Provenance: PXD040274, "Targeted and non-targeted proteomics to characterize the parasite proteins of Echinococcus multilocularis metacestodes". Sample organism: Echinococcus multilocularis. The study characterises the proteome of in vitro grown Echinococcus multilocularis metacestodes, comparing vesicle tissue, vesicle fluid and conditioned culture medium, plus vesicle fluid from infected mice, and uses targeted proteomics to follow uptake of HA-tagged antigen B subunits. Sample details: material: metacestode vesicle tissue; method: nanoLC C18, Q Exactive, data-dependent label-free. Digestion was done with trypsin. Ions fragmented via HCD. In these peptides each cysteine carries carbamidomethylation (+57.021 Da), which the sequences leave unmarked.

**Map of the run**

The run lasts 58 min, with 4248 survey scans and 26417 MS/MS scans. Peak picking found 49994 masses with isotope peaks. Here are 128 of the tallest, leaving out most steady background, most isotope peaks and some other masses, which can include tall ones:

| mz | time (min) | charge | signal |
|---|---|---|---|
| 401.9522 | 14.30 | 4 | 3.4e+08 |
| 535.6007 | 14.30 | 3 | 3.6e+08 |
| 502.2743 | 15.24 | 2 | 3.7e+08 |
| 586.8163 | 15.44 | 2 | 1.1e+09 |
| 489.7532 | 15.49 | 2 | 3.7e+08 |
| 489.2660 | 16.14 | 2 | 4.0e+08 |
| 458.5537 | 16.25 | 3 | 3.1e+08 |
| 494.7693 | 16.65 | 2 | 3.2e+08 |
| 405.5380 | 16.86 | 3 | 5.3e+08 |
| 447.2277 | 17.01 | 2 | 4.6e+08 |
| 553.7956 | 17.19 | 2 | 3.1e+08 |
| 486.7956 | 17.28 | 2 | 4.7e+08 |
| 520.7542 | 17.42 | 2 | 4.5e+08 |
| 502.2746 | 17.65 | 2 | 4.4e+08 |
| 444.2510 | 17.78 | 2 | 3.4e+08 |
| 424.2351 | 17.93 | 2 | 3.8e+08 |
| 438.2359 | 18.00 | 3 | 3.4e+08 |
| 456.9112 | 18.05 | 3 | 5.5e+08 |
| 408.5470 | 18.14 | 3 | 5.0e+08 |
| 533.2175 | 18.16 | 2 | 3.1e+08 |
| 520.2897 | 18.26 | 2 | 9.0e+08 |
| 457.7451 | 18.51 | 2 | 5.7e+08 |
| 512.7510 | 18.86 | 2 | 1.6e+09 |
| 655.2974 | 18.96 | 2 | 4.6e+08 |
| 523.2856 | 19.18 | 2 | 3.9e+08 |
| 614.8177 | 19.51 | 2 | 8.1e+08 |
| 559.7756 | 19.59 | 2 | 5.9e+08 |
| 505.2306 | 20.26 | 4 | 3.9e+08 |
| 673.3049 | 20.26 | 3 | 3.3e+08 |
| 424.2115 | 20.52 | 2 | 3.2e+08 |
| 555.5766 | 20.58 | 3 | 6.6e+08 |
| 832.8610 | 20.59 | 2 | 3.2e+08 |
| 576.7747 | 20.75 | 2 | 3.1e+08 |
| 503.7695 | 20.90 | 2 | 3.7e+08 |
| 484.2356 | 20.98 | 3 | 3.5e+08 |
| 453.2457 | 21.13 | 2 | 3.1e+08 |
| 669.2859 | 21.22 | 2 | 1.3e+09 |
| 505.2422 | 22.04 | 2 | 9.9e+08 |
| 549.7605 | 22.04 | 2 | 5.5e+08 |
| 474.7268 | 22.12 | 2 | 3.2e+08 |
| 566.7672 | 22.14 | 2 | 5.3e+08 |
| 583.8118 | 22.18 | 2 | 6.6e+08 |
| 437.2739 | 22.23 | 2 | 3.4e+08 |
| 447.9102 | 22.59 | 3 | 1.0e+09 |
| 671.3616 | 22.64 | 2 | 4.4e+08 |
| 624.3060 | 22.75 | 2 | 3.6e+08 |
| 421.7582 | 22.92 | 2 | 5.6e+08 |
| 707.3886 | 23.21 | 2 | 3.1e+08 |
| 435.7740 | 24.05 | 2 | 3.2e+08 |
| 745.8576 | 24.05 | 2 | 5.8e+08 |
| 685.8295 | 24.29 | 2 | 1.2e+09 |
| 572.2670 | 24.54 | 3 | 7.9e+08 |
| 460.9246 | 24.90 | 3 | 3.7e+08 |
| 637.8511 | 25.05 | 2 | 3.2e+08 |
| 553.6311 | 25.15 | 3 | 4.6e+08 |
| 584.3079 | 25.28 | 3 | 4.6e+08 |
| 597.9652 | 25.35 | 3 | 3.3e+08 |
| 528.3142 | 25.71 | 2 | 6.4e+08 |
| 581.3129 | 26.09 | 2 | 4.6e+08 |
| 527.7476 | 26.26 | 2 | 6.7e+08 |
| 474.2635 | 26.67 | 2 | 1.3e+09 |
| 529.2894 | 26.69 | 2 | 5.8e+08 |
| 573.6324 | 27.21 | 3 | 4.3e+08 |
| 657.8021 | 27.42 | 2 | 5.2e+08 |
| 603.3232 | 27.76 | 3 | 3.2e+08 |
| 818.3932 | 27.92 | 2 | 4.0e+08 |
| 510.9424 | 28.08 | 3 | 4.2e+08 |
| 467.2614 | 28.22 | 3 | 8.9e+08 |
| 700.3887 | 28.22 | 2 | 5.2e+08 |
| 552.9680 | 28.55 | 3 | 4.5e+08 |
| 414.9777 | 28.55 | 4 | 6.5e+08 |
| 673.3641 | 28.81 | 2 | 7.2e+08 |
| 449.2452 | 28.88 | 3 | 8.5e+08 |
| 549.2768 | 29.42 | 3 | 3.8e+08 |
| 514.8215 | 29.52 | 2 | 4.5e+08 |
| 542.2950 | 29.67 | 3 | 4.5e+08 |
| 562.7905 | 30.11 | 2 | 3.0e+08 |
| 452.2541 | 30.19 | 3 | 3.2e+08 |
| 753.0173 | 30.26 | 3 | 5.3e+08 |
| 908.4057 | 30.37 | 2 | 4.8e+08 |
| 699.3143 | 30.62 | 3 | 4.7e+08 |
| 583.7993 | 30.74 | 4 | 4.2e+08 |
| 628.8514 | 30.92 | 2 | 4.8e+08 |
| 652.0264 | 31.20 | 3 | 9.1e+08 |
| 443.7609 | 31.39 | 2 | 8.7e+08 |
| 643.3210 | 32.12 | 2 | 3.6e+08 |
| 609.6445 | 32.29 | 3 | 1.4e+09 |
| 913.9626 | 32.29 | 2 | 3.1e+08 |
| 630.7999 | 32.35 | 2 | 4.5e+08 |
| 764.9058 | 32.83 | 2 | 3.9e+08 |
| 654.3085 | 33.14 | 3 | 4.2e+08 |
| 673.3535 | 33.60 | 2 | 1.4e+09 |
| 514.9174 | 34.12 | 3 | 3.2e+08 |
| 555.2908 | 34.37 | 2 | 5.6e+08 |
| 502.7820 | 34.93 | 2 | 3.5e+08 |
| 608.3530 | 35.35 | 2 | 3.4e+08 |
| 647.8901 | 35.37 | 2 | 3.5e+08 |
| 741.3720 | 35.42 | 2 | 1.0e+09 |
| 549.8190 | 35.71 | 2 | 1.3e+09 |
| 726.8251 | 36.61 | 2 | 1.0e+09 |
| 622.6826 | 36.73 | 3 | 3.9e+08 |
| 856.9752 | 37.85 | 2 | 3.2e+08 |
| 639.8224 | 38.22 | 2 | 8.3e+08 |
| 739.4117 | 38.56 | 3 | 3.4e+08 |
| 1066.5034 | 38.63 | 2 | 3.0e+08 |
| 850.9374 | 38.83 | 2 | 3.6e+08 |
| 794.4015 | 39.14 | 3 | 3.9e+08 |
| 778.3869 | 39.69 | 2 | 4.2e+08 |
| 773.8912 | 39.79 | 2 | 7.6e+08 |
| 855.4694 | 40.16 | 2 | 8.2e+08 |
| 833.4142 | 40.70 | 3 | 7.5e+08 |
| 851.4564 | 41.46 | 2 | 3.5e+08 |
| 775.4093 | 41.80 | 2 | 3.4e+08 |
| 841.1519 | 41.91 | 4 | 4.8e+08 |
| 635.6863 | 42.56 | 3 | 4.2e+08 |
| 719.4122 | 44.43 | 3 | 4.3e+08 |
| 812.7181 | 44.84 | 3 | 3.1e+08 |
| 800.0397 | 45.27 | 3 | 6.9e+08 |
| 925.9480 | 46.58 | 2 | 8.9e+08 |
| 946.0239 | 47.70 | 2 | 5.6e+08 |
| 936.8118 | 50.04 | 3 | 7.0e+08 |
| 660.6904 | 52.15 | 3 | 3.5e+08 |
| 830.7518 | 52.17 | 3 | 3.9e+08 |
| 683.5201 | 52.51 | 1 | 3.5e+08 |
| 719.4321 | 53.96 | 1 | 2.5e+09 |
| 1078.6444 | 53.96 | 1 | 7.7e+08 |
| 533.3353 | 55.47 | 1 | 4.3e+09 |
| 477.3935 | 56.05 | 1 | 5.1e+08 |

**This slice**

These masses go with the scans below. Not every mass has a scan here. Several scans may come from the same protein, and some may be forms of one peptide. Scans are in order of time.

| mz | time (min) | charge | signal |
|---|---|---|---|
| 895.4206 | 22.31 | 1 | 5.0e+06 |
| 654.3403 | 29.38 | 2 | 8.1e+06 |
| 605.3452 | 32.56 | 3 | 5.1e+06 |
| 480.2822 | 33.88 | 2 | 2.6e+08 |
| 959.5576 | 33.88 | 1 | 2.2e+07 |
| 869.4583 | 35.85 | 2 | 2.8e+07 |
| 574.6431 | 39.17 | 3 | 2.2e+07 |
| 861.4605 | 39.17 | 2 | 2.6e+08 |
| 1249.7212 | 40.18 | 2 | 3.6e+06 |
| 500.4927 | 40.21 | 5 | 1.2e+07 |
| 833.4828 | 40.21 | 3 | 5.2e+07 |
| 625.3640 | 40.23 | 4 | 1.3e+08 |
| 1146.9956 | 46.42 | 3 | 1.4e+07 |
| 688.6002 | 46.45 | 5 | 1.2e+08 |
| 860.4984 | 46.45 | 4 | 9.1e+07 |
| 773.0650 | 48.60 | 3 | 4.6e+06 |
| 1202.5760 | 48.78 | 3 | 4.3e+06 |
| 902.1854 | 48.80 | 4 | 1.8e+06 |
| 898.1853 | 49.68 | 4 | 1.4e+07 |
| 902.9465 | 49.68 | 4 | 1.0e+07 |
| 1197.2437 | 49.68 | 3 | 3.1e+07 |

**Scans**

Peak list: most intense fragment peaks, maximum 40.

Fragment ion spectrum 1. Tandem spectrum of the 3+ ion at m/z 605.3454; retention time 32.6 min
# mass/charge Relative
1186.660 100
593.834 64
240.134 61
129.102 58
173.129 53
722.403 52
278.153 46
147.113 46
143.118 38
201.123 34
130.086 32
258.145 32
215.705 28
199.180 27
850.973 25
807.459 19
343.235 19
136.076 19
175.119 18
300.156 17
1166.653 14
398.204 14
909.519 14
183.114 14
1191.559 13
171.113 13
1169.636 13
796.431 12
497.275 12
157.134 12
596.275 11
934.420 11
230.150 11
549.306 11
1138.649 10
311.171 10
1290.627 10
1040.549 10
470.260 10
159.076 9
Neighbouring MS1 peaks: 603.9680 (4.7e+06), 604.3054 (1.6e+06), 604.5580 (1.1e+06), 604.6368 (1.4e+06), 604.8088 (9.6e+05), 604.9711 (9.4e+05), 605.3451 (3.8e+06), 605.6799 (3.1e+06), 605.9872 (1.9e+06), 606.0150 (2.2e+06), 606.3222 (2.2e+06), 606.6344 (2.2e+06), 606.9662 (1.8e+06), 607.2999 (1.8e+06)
What each peak is:
  147.113 y(1) +K
  278.153 y(2) +M
  549.306 y(5) +TGI
  1186.660 y(11)
  593.834 y(11)++
  722.403 y(14)++ +GTV
  807.459 y(16)++ +GI
  850.973 y(17)++ +S
  201.123 b(2) +IS
  258.145 b(3) +G
  129.102 y(1)-H2O
  130.086 y(1)-NH3
  1169.636 y(11)-NH3
  183.114 b(2)-H2O
  240.134 b(3)-H2O
  173.129 a(2)
  230.150 a(3)
  143.118 int GI-CO
  159.076 int GT
  171.113 int GI
ID: ISGIGTVPVGRVETGIMK, probability 90%
Protein: Elongation factor 1-alpha (EmuJ_000982200, A0A068YIV7)

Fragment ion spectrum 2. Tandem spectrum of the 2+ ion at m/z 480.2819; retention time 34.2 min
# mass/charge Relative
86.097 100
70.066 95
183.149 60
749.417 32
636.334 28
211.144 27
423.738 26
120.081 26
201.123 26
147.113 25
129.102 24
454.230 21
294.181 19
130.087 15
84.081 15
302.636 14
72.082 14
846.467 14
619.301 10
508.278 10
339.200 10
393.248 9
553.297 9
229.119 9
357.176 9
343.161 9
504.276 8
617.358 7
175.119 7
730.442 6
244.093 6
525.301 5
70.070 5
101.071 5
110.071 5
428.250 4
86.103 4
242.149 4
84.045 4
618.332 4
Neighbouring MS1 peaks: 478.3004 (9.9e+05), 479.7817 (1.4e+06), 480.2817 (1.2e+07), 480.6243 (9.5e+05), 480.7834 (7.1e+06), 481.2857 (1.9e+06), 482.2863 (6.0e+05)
What each peak is:
  147.113 y(1) +K
  294.181 y(2) +F
  393.248 y(3) +V
  508.278 y(4) +D
  636.334 y(5) +Q
  749.417 y(6) +L
  846.467 y(7) +P
  423.738 y(7)++
  211.144 b(2) +LP
  129.102 y(1)-H2O
  130.087 y(1)-NH3
  619.301 y(5)-NH3
  183.149 a(2)
  242.149 int LQ
  244.093 int QD
  339.200 int PLQ
  343.161 int QDV
  357.176 int LQD
  454.230 int PLQD
  553.297 int PLQDV
  70.066 immonium P
  72.082 immonium V
  84.045 immonium Q-NH3
  84.081 immonium K-NH3
  86.097 immonium L/I
  101.071 immonium Q
  120.081 immonium F
ID: LPLQDVFK, probability 99%
Protein: Elongation factor 1-alpha (EmuJ_000982200, A0A068YIV7)

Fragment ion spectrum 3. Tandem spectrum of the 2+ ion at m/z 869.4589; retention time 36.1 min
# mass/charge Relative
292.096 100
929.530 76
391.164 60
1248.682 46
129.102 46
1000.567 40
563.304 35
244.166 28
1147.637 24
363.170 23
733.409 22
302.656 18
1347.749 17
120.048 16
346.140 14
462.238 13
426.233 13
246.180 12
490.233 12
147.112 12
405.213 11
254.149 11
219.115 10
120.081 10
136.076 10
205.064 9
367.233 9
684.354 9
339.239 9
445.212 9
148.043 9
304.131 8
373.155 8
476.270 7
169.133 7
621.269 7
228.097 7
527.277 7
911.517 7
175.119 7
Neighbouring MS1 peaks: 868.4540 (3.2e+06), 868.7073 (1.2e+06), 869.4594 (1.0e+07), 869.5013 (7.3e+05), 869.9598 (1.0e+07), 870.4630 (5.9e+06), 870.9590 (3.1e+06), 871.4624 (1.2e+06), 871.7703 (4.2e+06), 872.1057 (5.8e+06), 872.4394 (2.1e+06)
What each peak is:
  147.112 y(1) +K
  246.180 y(2) +V
  476.270 y(4) +TE
  563.304 y(5) +S
  733.409 y(7) +GI
  929.530 y(9) +PV
  1000.567 y(10) +A
  1147.637 y(11) +F
  1248.682 y(12) +T
  1347.749 y(13) +V
  292.096 b(3) +SGM(ox)
  391.164 b(4) +V
  490.233 b(5) +V
  129.102 y(1)-H2O
  911.517 y(9)-H2O
  228.097 b(3)-CH4SO
  373.155 b(4)-H2O
  426.233 b(5)-CH4SO
  363.170 a(4)
  462.238 a(5)
  205.064 int GM(ox)
  254.149 int PVG
  304.131 int GM(ox)V
  367.233 int PVGI
  120.081 immonium F
ID: SGM(ox)VVTFAPVGISTEVK, probability 99%
Protein: Elongation factor 1-alpha (EmuJ_000982200, A0A068YIV7)

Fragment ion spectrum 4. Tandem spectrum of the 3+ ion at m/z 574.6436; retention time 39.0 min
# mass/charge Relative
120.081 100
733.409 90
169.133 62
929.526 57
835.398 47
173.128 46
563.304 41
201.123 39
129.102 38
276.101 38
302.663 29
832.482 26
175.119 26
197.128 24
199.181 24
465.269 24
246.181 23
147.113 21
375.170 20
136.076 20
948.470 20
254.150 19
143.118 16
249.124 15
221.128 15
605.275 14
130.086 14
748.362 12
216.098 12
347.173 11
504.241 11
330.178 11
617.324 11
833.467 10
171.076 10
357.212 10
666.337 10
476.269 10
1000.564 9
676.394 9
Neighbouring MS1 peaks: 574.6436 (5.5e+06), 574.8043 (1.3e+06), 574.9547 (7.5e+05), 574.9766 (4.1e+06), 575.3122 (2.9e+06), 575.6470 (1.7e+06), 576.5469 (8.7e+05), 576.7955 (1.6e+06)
Compared with scan 3, this peptide measures about 15.99 Da lighter. The peaks in common include scan 3's y(1), y(2), y(4), y(5), y(7), y(9) and y(10). Shifted by that mass: scan 3's b(3) to 276.101, b(4) to 375.170.
What each peak is:
  147.113 y(1) +K
  246.181 y(2) +V
  476.269 y(4) +TE
  563.304 y(5) +S
  676.394 y(6) +I
  733.409 y(7) +G
  832.482 y(8) +V
  929.526 y(9) +P
  465.269 y(9)++
  1000.564 y(10) +A
  276.101 b(3) +SGM
  375.170 b(4) +V
  129.102 y(1)-H2O
  130.086 y(1)-NH3
  357.212 y(3)-H2O
  347.173 a(4)
  169.133 int PV-CO
  197.128 int PV
  221.128 int TF-CO
  249.124 int TF
  254.150 int PVG
  120.081 immonium F
ID: SGMVVTFAPVGISTEVK, probability 99%
Protein: Elongation factor 1-alpha (EmuJ_000982200, A0A068YIV7)
Probable second peptide in the scan: SLISMLDVDR, 2+, precursor 574.80. Ions: y(1) 175.119, b(2) 201.123, y(4) 504.241, y(5) 617.324, y(6) 748.362, y(7) 835.398

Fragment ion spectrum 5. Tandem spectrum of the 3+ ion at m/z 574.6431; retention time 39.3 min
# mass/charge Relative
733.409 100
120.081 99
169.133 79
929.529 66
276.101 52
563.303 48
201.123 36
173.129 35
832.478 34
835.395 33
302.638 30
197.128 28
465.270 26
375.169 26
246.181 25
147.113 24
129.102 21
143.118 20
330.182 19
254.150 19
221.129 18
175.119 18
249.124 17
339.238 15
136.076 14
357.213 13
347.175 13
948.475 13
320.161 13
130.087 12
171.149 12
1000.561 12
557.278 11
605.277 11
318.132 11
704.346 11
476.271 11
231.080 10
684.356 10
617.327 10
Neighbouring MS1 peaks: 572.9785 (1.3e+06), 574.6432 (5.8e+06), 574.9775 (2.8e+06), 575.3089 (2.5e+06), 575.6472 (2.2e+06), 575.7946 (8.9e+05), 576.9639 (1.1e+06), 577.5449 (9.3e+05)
The same precursor as scan 4 and at about the same time. Recurring here: that scan's y(2), y(4), y(5), y(7), y(8), y(9), y(9)++ and y(10).
What each peak is:
  147.113 y(1) +K
  246.181 y(2) +V
  476.271 y(4) +TE
  563.303 y(5) +S
  733.409 y(7) +GI
  832.478 y(8) +V
  929.529 y(9) +P
  465.270 y(9)++
  1000.561 y(10) +A
  276.101 b(3) +SGM
  375.169 b(4) +V
  129.102 y(1)-H2O
  130.087 y(1)-NH3
  357.213 y(3)-H2O
  330.182 y(6)-NH3++
  557.278 b(6)-H2O
  704.346 b(7)-H2O
  347.175 a(4)
  169.133 int PV-CO
  173.129 int VT-CO
  197.128 int PV
  201.123 int VT
  221.129 int TF-CO
  249.124 int TF
  254.150 int PVG
  318.132 int STE
  320.161 int TFA
  120.081 immonium F
ID: SGMVVTFAPVGISTEVK, probability 99%
Protein: Elongation factor 1-alpha (EmuJ_000982200, A0A068YIV7)

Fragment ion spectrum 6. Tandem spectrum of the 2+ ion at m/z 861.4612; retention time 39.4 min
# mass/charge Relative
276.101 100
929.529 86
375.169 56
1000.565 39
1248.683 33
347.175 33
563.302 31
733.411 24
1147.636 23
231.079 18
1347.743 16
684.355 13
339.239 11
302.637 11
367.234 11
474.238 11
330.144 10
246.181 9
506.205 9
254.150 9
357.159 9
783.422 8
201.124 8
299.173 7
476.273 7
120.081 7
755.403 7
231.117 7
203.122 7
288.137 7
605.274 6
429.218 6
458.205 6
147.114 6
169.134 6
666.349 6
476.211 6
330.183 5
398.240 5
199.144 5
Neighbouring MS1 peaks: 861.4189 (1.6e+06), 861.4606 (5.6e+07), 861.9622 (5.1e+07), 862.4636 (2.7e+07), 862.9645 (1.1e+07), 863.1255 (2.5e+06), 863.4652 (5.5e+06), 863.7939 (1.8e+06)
The same neutral mass as scan 5, in a different charge state and at about the same time. Recurring here: scan 5's b(4), y(1), y(2), y(4), y(5), y(7), y(9) and y(10).
What each peak is:
  147.114 y(1) +K
  246.181 y(2) +V
  476.273 y(4) +TE
  563.302 y(5) +S
  733.411 y(7) +GI
  929.529 y(9) +PV
  1000.565 y(10) +A
  1147.636 y(11) +F
  1248.683 y(12) +T
  1347.743 y(13) +V
  276.101 b(3) +SGM
  375.169 b(4) +V
  474.238 b(5) +V
  357.159 b(4)-H2O
  347.175 a(4)
  199.144 int VV
  201.124 int VT
  203.122 int MV-CO
  231.117 int MV
  254.150 int PVG
  288.137 int GMV
  330.183 int MVV
  367.234 int PVGI
  120.081 immonium F
ID: SGMVVTFAPVGISTEVK, probability 99%
Protein: Elongation factor 1-alpha (EmuJ_000982200, A0A068YIV7)

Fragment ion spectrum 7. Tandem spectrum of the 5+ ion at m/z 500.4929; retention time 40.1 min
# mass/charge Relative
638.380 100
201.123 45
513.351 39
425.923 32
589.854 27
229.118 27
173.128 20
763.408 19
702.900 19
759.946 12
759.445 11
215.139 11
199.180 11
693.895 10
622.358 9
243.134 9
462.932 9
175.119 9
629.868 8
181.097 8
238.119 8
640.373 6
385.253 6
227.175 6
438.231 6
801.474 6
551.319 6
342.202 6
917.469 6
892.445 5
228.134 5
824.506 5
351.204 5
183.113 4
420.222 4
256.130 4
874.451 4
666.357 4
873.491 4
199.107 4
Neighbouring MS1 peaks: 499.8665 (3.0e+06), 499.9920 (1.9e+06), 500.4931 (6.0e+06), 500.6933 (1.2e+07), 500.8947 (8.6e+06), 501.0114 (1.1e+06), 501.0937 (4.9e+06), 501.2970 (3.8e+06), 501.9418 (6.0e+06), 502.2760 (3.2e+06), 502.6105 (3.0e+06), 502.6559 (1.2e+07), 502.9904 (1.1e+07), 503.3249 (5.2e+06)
What each peak is:
  175.119 y(1) +R
  385.253 y(3) +PL
  513.351 y(4) +K
  824.506 y(7) +PVD
  589.854 y(10)++ +PTR
  638.380 y(11)++ +P
  425.923 y(11)+++
  702.900 y(12)++ +E
  759.445 y(13)++ +I
  873.491 y(15)++ +DL
  256.130 b(3) +GPT
  640.373 b(7)
  629.868 y(11)-NH3++
  693.895 y(12)-H2O++
  238.119 b(3)-H2O
  351.204 b(4)-H2O
  622.358 b(7)-H2O
  228.134 a(3)
  173.128 int SI-CO
  181.097 int PT-H2O
  183.113 int SI-H2O
  199.107 int PT
  199.180 int LL-CO
  201.123 int SI
  215.139 int TL
  227.175 int LL
  229.118 int ID
  243.134 int IE
  342.202 int IDL
  666.357 int PTRPVD
  759.946 y(13)++ iso1
ID: GPTLLASIDLIEPPTRPVDKPLR, probability 99%
Protein: Elongation factor 1-alpha (EmuJ_000982200, A0A068YIV7)

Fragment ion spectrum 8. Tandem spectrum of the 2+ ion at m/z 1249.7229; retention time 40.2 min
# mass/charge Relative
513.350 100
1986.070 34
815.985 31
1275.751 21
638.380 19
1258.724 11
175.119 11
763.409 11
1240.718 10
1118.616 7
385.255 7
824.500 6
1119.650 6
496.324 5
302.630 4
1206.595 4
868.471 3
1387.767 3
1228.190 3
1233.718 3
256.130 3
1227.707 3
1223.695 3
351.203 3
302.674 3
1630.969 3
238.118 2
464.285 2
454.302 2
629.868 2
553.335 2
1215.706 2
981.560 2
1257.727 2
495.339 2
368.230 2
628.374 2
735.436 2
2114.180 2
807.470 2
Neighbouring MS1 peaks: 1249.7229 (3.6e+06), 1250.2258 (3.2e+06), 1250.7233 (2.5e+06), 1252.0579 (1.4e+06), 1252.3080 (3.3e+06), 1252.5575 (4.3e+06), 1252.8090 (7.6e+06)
The same neutral mass as scan 7, at another charge and at about the same time. Shared peaks include scan 7's b(3), y(1), y(3), y(4), y(7) and y(11)++.
What each peak is:
  175.119 y(1) +R
  385.255 y(3) +PL
  513.350 y(4) +K
  628.374 y(5) +D
  824.500 y(7) +PV
  1275.751 y(11)
  638.380 y(11)++
  1630.969 y(14) +LIE
  815.985 y(14)++
  256.130 b(3) +GPT
  553.335 b(6) +LLA
  868.471 b(9) +SID
  981.560 b(10) +L
  1223.695 b(12) +IE
  1986.070 b(19)
  2114.180 b(20) +K
  368.230 y(3)-NH3
  495.339 y(4)-H2O
  496.324 y(4)-NH3
  807.470 y(7)-NH3
  1257.727 y(11)-H2O
  1258.724 y(11)-NH3
  629.868 y(11)-NH3++
  1387.767 y(12)-NH3
  238.118 b(3)-H2O
  351.203 b(4)-H2O
  464.285 b(5)-H2O
  735.436 b(8)-H2O
  1240.718 prec-H2O++
ID: GPTLLASIDLIEPPTRPVDKPLR, probability 90%
Protein: Elongation factor 1-alpha (EmuJ_000982200, A0A068YIV7)

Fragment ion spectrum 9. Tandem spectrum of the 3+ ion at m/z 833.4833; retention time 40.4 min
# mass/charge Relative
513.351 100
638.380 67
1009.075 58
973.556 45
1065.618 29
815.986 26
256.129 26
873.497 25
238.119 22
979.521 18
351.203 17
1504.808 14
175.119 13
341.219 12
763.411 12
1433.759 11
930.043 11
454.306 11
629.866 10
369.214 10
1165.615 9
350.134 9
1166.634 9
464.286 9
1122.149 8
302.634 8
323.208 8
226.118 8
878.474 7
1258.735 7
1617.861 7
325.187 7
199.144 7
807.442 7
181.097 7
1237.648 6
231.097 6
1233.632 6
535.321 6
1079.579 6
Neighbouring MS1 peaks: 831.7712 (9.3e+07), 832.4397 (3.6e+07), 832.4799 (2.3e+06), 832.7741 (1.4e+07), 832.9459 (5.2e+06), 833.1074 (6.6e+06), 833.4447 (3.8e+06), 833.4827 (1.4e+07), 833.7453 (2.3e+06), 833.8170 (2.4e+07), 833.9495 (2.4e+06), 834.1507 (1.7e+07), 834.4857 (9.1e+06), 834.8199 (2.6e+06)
The same neutral mass as scan 7, at another charge and at about the same time. The peaks in common include that scan's b(3), y(1), y(4), y(11)++ and y(15)++.
What each peak is:
  175.119 y(1) +R
  513.351 y(4) +KPL
  638.380 y(11)++
  815.986 y(14)++ +LIE
  873.497 y(15)++ +D
  930.043 y(16)++ +I
  973.556 y(17)++ +S
  1009.075 y(18)++ +A
  1065.618 y(19)++ +L
  256.129 b(3) +GPT
  369.214 b(4) +L
  1258.735 y(11)-NH3
  629.866 y(11)-NH3++
  238.119 b(3)-H2O
  351.203 b(4)-H2O
  464.286 b(5)-H2O
  535.321 b(6)-H2O
  341.219 a(4)
ID: GPTLLASIDLIEPPTRPVDKPLR, probability 90%
Protein: Elongation factor 1-alpha (EmuJ_000982200, A0A068YIV7)

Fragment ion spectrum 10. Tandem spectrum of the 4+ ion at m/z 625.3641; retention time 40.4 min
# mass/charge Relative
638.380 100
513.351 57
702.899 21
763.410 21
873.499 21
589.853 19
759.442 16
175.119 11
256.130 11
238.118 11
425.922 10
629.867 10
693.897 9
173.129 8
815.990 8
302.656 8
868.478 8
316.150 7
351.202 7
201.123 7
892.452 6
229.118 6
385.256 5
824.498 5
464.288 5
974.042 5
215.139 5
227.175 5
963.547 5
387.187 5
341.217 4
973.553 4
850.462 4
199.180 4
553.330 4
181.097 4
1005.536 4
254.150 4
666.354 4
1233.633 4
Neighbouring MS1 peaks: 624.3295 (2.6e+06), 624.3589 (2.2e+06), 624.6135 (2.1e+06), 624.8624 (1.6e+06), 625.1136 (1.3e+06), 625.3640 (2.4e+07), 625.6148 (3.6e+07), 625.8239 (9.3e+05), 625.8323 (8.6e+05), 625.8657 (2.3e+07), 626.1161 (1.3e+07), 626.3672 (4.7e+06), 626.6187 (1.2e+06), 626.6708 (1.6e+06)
The same neutral mass as scan 9, at another charge and at about the same time. Shared peaks include scan 9's b(3), y(1), y(4), y(11)++, y(14)++, y(15)++ and y(17)++.
What each peak is:
  175.119 y(1) +R
  385.256 y(3) +PL
  513.351 y(4) +K
  824.498 y(7) +PVD
  589.853 y(10)++ +PTR
  638.380 y(11)++ +P
  425.922 y(11)+++
  702.899 y(12)++ +E
  759.442 y(13)++ +I
  815.990 y(14)++ +L
  873.499 y(15)++ +D
  973.553 y(17)++ +SI
  256.130 b(3) +GPT
  553.330 b(6) +LLA
  868.478 b(9) +SID
  629.867 y(11)-NH3++
  693.897 y(12)-H2O++
  238.118 b(3)-H2O
  351.202 b(4)-H2O
  464.288 b(5)-H2O
  850.462 b(9)-H2O
  963.547 b(10)-H2O
  173.129 int SI-CO
  199.180 int LL-CO
  201.123 int SI
  215.139 int TL
  227.175 int LL
  229.118 int ID
  316.150 int SID
  387.187 int ASID
  666.354 int PTRPVD
ID: GPTLLASIDLIEPPTRPVDKPLR, probability 99%
Protein: Elongation factor 1-alpha (EmuJ_000982200, A0A068YIV7)

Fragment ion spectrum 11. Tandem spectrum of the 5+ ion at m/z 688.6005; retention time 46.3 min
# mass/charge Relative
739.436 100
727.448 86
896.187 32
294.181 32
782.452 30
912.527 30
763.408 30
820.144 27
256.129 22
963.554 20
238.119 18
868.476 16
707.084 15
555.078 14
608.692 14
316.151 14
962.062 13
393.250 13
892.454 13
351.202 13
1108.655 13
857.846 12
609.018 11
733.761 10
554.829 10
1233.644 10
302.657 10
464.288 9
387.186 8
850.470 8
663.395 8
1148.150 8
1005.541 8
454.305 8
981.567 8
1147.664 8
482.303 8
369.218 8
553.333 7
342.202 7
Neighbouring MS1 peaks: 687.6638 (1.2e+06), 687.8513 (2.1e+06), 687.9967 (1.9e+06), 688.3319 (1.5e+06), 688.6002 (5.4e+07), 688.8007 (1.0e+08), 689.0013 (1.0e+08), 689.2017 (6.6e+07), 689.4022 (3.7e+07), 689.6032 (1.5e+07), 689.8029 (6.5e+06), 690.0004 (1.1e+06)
Relative to scan 8, the neutral mass is about 940.53 Da heavier. Shared peaks include that scan's b(3), b(6), b(9) and b(10). Moved by the same mass, divided by the ion's charge: that scan's y(11)++ to 1108.655 (y(19)++ here).
What each peak is:
  294.181 y(2) +FK
  393.250 y(3) +V
  663.395 y(11)++
  727.448 y(12)++ +K
  707.084 y(18)+++
  1108.655 y(19)++ +P
  739.436 y(19)+++
  782.452 y(20)+++ +E
  820.144 y(21)+++ +I
  857.846 y(22)+++ +L
  896.187 y(23)+++ +D
  256.129 b(3) +GPT
  369.218 b(4) +L
  482.303 b(5) +L
  553.333 b(6) +A
  868.476 b(9) +SID
  981.567 b(10) +L
  238.119 b(3)-H2O
  351.202 b(4)-H2O
  464.288 b(5)-H2O
  850.470 b(9)-H2O
  963.554 b(10)-H2O
  454.305 a(5)
  316.151 int SID
  342.202 int IDL
  387.186 int ASID
ID: GPTLLASIDLIEPPTRPVDKPLRLPLQDVFK, probability 90%
Protein: Elongation factor 1-alpha (EmuJ_000982200, A0A068YIV7)

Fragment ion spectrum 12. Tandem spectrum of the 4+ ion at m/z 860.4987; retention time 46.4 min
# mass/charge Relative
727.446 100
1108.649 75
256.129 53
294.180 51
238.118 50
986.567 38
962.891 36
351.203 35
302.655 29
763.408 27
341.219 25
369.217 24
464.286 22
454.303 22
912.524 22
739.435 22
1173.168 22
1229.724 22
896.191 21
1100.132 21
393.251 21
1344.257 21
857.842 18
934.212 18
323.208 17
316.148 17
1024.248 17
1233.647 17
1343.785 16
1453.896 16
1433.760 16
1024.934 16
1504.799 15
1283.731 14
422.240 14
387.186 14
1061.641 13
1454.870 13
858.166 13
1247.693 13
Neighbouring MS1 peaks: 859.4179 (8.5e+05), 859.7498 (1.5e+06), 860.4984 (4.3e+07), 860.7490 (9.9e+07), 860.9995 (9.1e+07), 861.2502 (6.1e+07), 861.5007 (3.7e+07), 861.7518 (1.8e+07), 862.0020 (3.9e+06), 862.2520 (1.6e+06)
Same neutral mass as scan 11, in a different charge state and at about the same time. Recurring here: scan 11's b(4), y(2), y(3), y(12)++, y(19)++, y(19)+++, y(22)+++ and y(23)+++.
What each peak is:
  294.180 y(2) +FK
  393.251 y(3) +V
  1453.896 y(12)
  727.446 y(12)++
  1108.649 y(19)++
  739.435 y(19)+++
  1173.168 y(20)++ +E
  1229.724 y(21)++ +I
  857.842 y(22)+++ +L
  1343.785 y(23)++ +D
  896.191 y(23)+++
  962.891 y(25)+++ +SI
  986.567 y(26)+++ +A
  1024.248 y(27)+++ +L
  256.129 b(3) +GPT
  369.217 b(4) +L
  1100.132 y(19)-NH3++
  238.118 b(3)-H2O
  351.203 b(4)-H2O
  464.286 b(5)-H2O
  341.219 a(4)
  316.148 int SID
  387.186 int ASID
ID: GPTLLASIDLIEPPTRPVDKPLRLPLQDVFK, probability 90%
Protein: Elongation factor 1-alpha (EmuJ_000982200, A0A068YIV7)

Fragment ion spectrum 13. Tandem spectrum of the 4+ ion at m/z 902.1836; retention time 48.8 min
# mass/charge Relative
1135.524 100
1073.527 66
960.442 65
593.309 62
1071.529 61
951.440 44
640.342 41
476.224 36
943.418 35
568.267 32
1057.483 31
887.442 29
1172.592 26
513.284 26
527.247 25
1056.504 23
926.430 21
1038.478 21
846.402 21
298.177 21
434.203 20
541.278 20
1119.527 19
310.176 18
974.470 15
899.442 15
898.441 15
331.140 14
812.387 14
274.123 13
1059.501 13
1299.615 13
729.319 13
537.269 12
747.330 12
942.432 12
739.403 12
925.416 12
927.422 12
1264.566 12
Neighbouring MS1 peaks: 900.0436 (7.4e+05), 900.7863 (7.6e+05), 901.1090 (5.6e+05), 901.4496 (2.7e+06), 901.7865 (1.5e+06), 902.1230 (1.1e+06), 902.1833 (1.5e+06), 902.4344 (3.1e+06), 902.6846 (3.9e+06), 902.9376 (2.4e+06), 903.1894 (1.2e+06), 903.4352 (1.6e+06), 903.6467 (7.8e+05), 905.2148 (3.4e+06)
What each peak is:
  310.176 y(2) +YK
  593.309 y(4) +PW
  951.440 y(7) +PNM(ox)
  476.224 y(7)++
  1038.478 y(8) +S
  1135.524 y(9) +P
  568.267 y(9)++
  1264.566 y(10) +E
  434.203 b(4)
  747.330 b(7) +PDT
  846.402 b(8) +V
  960.442 b(9) +N
  1073.527 b(10) +I
  1172.592 b(11) +V
  887.442 y(7)-CH4SO
  974.470 y(8)-CH4SO
  1071.529 y(9)-CH4SO
  729.319 b(7)-H2O
  942.432 b(9)-H2O
  943.418 b(9)-NH3
  1056.504 b(10)-NH3
  298.177 int PIS
  331.140 int SGW
  527.247 int PDTVN
  541.278 int PISGW
  640.342 int PISGWV
ID: VGYNPDTVNIVPISGWVGDNMLEPSPNM(ox)PWYK, probability 90%
Protein: Elongation factor 1-alpha (EmuJ_000982200, A0A068YIV7)

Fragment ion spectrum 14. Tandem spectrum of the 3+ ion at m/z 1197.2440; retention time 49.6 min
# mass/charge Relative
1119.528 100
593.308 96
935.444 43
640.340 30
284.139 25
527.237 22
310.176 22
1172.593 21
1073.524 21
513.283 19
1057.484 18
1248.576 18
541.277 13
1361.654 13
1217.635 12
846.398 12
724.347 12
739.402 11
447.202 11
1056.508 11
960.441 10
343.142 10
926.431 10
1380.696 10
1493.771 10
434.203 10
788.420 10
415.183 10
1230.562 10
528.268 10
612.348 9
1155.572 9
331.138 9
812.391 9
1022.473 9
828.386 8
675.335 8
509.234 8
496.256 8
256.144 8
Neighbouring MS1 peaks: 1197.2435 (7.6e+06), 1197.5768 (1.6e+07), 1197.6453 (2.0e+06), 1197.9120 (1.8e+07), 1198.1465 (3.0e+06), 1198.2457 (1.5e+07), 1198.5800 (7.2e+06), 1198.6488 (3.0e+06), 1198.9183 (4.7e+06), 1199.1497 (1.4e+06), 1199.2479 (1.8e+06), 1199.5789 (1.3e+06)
Compared with scan 13, the neutral mass is about 16.00 Da lighter. Recurring here: scan 13's b(4), b(8), b(9), b(10), b(11), y(2) and y(4). Moved by the same mass: that scan's y(7) to 935.444, y(8) to 1022.473, y(9) to 1119.528, y(10) to 1248.576.
What each peak is:
  310.176 y(2) +YK
  496.256 y(3) +W
  593.308 y(4) +P
  724.347 y(5) +M
  935.444 y(7) +PN
  1022.473 y(8) +S
  1119.528 y(9) +P
  1248.576 y(10) +E
  1361.654 y(11) +L
  434.203 b(4)
  846.398 b(8)
  960.441 b(9) +N
  1073.524 b(10) +I
  1172.593 b(11) +V
  1230.562 y(10)-H2O
  828.386 b(8)-H2O
  1056.508 b(10)-NH3
  1155.572 b(11)-NH3
  256.144 int PW-CO
  284.139 int PW
  331.138 int SGW
  343.142 int PNM
  415.183 int MPW
  447.202 int PWY
  541.277 int PISGW
  640.340 int PISGWV
ID: VGYNPDTVNIVPISGWVGDNMLEPSPNMPWYK, probability 90%
Protein: Elongation factor 1-alpha (EmuJ_000982200, A0A068YIV7)
Probable second peptide in the scan: FILGDEIILYTTDGNNIIELK, 2+, precursor 1197.65. Ions: b(6) 675.335, b(7) 788.420, y(11) 1217.635, y(12) 1380.696

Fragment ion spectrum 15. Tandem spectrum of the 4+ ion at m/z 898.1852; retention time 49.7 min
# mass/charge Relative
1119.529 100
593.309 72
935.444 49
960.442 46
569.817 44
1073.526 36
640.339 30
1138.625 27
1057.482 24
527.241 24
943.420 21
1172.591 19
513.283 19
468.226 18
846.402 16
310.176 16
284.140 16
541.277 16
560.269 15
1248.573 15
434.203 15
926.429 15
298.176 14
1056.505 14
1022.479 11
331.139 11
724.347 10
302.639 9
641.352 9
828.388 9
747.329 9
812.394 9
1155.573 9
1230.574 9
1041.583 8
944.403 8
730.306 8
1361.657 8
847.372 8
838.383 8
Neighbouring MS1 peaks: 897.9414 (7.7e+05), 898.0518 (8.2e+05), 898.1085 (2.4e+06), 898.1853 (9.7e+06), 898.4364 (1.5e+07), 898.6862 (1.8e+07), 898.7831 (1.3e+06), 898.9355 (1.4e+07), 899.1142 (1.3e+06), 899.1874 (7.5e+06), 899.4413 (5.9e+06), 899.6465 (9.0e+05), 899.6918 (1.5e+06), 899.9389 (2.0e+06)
The same neutral mass as scan 14, in a different charge state and at about the same time. The peaks in common include that scan's y(2), y(4), y(5), y(7), y(8), y(9), y(10) and y(11).
What each peak is:
  310.176 y(2) +YK
  593.309 y(4) +PW
  724.347 y(5) +M
  838.383 y(6) +N
  935.444 y(7) +P
  468.226 y(7)++
  1022.479 y(8) +S
  1119.529 y(9) +P
  560.269 y(9)++
  1248.573 y(10) +E
  1361.657 y(11) +L
  434.203 b(4)
  747.329 b(7) +PDT
  846.402 b(8) +V
  960.442 b(9) +N
  1073.526 b(10) +I
  1172.591 b(11) +V
  730.306 b(7)-NH3
  828.388 b(8)-H2O
  943.420 b(9)-NH3
  1056.505 b(10)-NH3
  1155.573 b(11)-NH3
  284.140 int PW
  298.176 int PIS
  331.139 int SGW
  541.277 int PISGW
ID: VGYNPDTVNIVPISGWVGDNMLEPSPNMPWYK, probability 90%
Protein: Elongation factor 1-alpha (EmuJ_000982200, A0A068YIV7)

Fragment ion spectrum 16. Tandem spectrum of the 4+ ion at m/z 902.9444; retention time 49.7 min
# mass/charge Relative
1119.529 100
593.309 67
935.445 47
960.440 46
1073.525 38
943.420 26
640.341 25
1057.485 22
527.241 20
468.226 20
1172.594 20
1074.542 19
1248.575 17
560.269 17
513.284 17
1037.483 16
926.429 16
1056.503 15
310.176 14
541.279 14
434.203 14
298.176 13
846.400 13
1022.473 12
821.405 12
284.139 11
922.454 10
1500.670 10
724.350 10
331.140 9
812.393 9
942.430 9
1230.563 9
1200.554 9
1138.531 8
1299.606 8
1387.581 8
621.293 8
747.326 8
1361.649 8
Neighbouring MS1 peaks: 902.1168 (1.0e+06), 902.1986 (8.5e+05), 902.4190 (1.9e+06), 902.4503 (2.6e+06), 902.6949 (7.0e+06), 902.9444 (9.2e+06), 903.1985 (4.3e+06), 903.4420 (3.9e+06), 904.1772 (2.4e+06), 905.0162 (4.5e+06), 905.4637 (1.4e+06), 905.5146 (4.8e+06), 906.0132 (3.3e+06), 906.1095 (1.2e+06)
What each peak is:
  310.176 y(2) +YK
  593.309 y(4) +PW
  724.350 y(5) +M
  935.445 y(7) +PN
  468.226 y(7)++
  1022.473 y(8) +S
  1119.529 y(9) +P
  560.269 y(9)++
  1248.575 y(10) +E
  1361.649 y(11) +L
  434.203 b(4)
  747.326 b(7) +PDT
  846.400 b(8) +V
  960.440 b(9) +N
  1073.525 b(10) +I
  1172.594 b(11) +V
  1230.563 y(10)-H2O
  942.430 b(9)-H2O
  943.420 b(9)-NH3
  1056.503 b(10)-NH3
  284.139 int PW
  298.176 int PIS
  331.140 int SGW
  541.279 int PISGW
  640.341 int PISGWV
ID: VGYNPDTVNIVPISGWVGDNM(ox)LEPSPNMPWYK at M+3, probability 80%; VGYNPDTVNIVPISGWVGDN(deam)M(ox)LEPSPNMPWYK at M+2, probability 5%
Protein: Elongation factor 1-alpha (EmuJ_000982200, A0A068YIV7)

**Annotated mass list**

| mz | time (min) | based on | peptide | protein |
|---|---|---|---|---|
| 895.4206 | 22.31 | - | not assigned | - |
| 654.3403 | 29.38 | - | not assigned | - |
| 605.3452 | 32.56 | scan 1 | ISGIGTVPVGRVETGIMK | Elongation factor 1-alpha (A0A068YIV7) |
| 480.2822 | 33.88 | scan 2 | LPLQDVFK | Elongation factor 1-alpha (A0A068YIV7) |
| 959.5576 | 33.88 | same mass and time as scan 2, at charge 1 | LPLQDVFK | Elongation factor 1-alpha (A0A068YIV7) |
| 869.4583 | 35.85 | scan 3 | SGM(ox)VVTFAPVGISTEVK | Elongation factor 1-alpha (A0A068YIV7) |
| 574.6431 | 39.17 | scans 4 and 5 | SGMVVTFAPVGISTEVK | Elongation factor 1-alpha (A0A068YIV7) |
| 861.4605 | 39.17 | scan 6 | SGMVVTFAPVGISTEVK | Elongation factor 1-alpha (A0A068YIV7) |
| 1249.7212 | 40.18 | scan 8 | GPTLLASIDLIEPPTRPVDKPLR | Elongation factor 1-alpha (A0A068YIV7) |
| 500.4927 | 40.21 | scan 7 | GPTLLASIDLIEPPTRPVDKPLR | Elongation factor 1-alpha (A0A068YIV7) |
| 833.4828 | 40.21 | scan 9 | GPTLLASIDLIEPPTRPVDKPLR | Elongation factor 1-alpha (A0A068YIV7) |
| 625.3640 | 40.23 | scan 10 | GPTLLASIDLIEPPTRPVDKPLR | Elongation factor 1-alpha (A0A068YIV7) |
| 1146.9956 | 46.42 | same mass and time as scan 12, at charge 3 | GPTLLASIDLIEPPTRPVDKPLRLPLQDVFK | Elongation factor 1-alpha (A0A068YIV7) |
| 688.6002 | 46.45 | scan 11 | GPTLLASIDLIEPPTRPVDKPLRLPLQDVFK | Elongation factor 1-alpha (A0A068YIV7) |
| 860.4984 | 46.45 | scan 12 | GPTLLASIDLIEPPTRPVDKPLRLPLQDVFK | Elongation factor 1-alpha (A0A068YIV7) |
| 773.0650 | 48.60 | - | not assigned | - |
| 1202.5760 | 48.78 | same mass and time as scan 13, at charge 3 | VGYNPDTVNIVPISGWVGDNMLEPSPNM(ox)PWYK | Elongation factor 1-alpha (A0A068YIV7) |
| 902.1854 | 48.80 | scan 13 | VGYNPDTVNIVPISGWVGDNMLEPSPNM(ox)PWYK | Elongation factor 1-alpha (A0A068YIV7) |
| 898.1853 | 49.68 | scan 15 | VGYNPDTVNIVPISGWVGDNMLEPSPNMPWYK | Elongation factor 1-alpha (A0A068YIV7) |
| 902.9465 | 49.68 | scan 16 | VGYNPDTVNIVPISGWVGDNM(ox)LEPSPNMPWYK at M+3 (uncertain) | Elongation factor 1-alpha (A0A068YIV7) |
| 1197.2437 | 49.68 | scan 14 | VGYNPDTVNIVPISGWVGDNMLEPSPNMPWYK | Elongation factor 1-alpha (A0A068YIV7) |

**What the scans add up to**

- Scans 1, 2, 3, 4, 5, 6, 7, 8, 9, 10, 11, 12, 13, 14, 15 and 16: 6 peptides of Elongation factor 1-alpha (EmuJ_000982200, A0A068YIV7). These scans cover residues 206-303 of its 475 residues.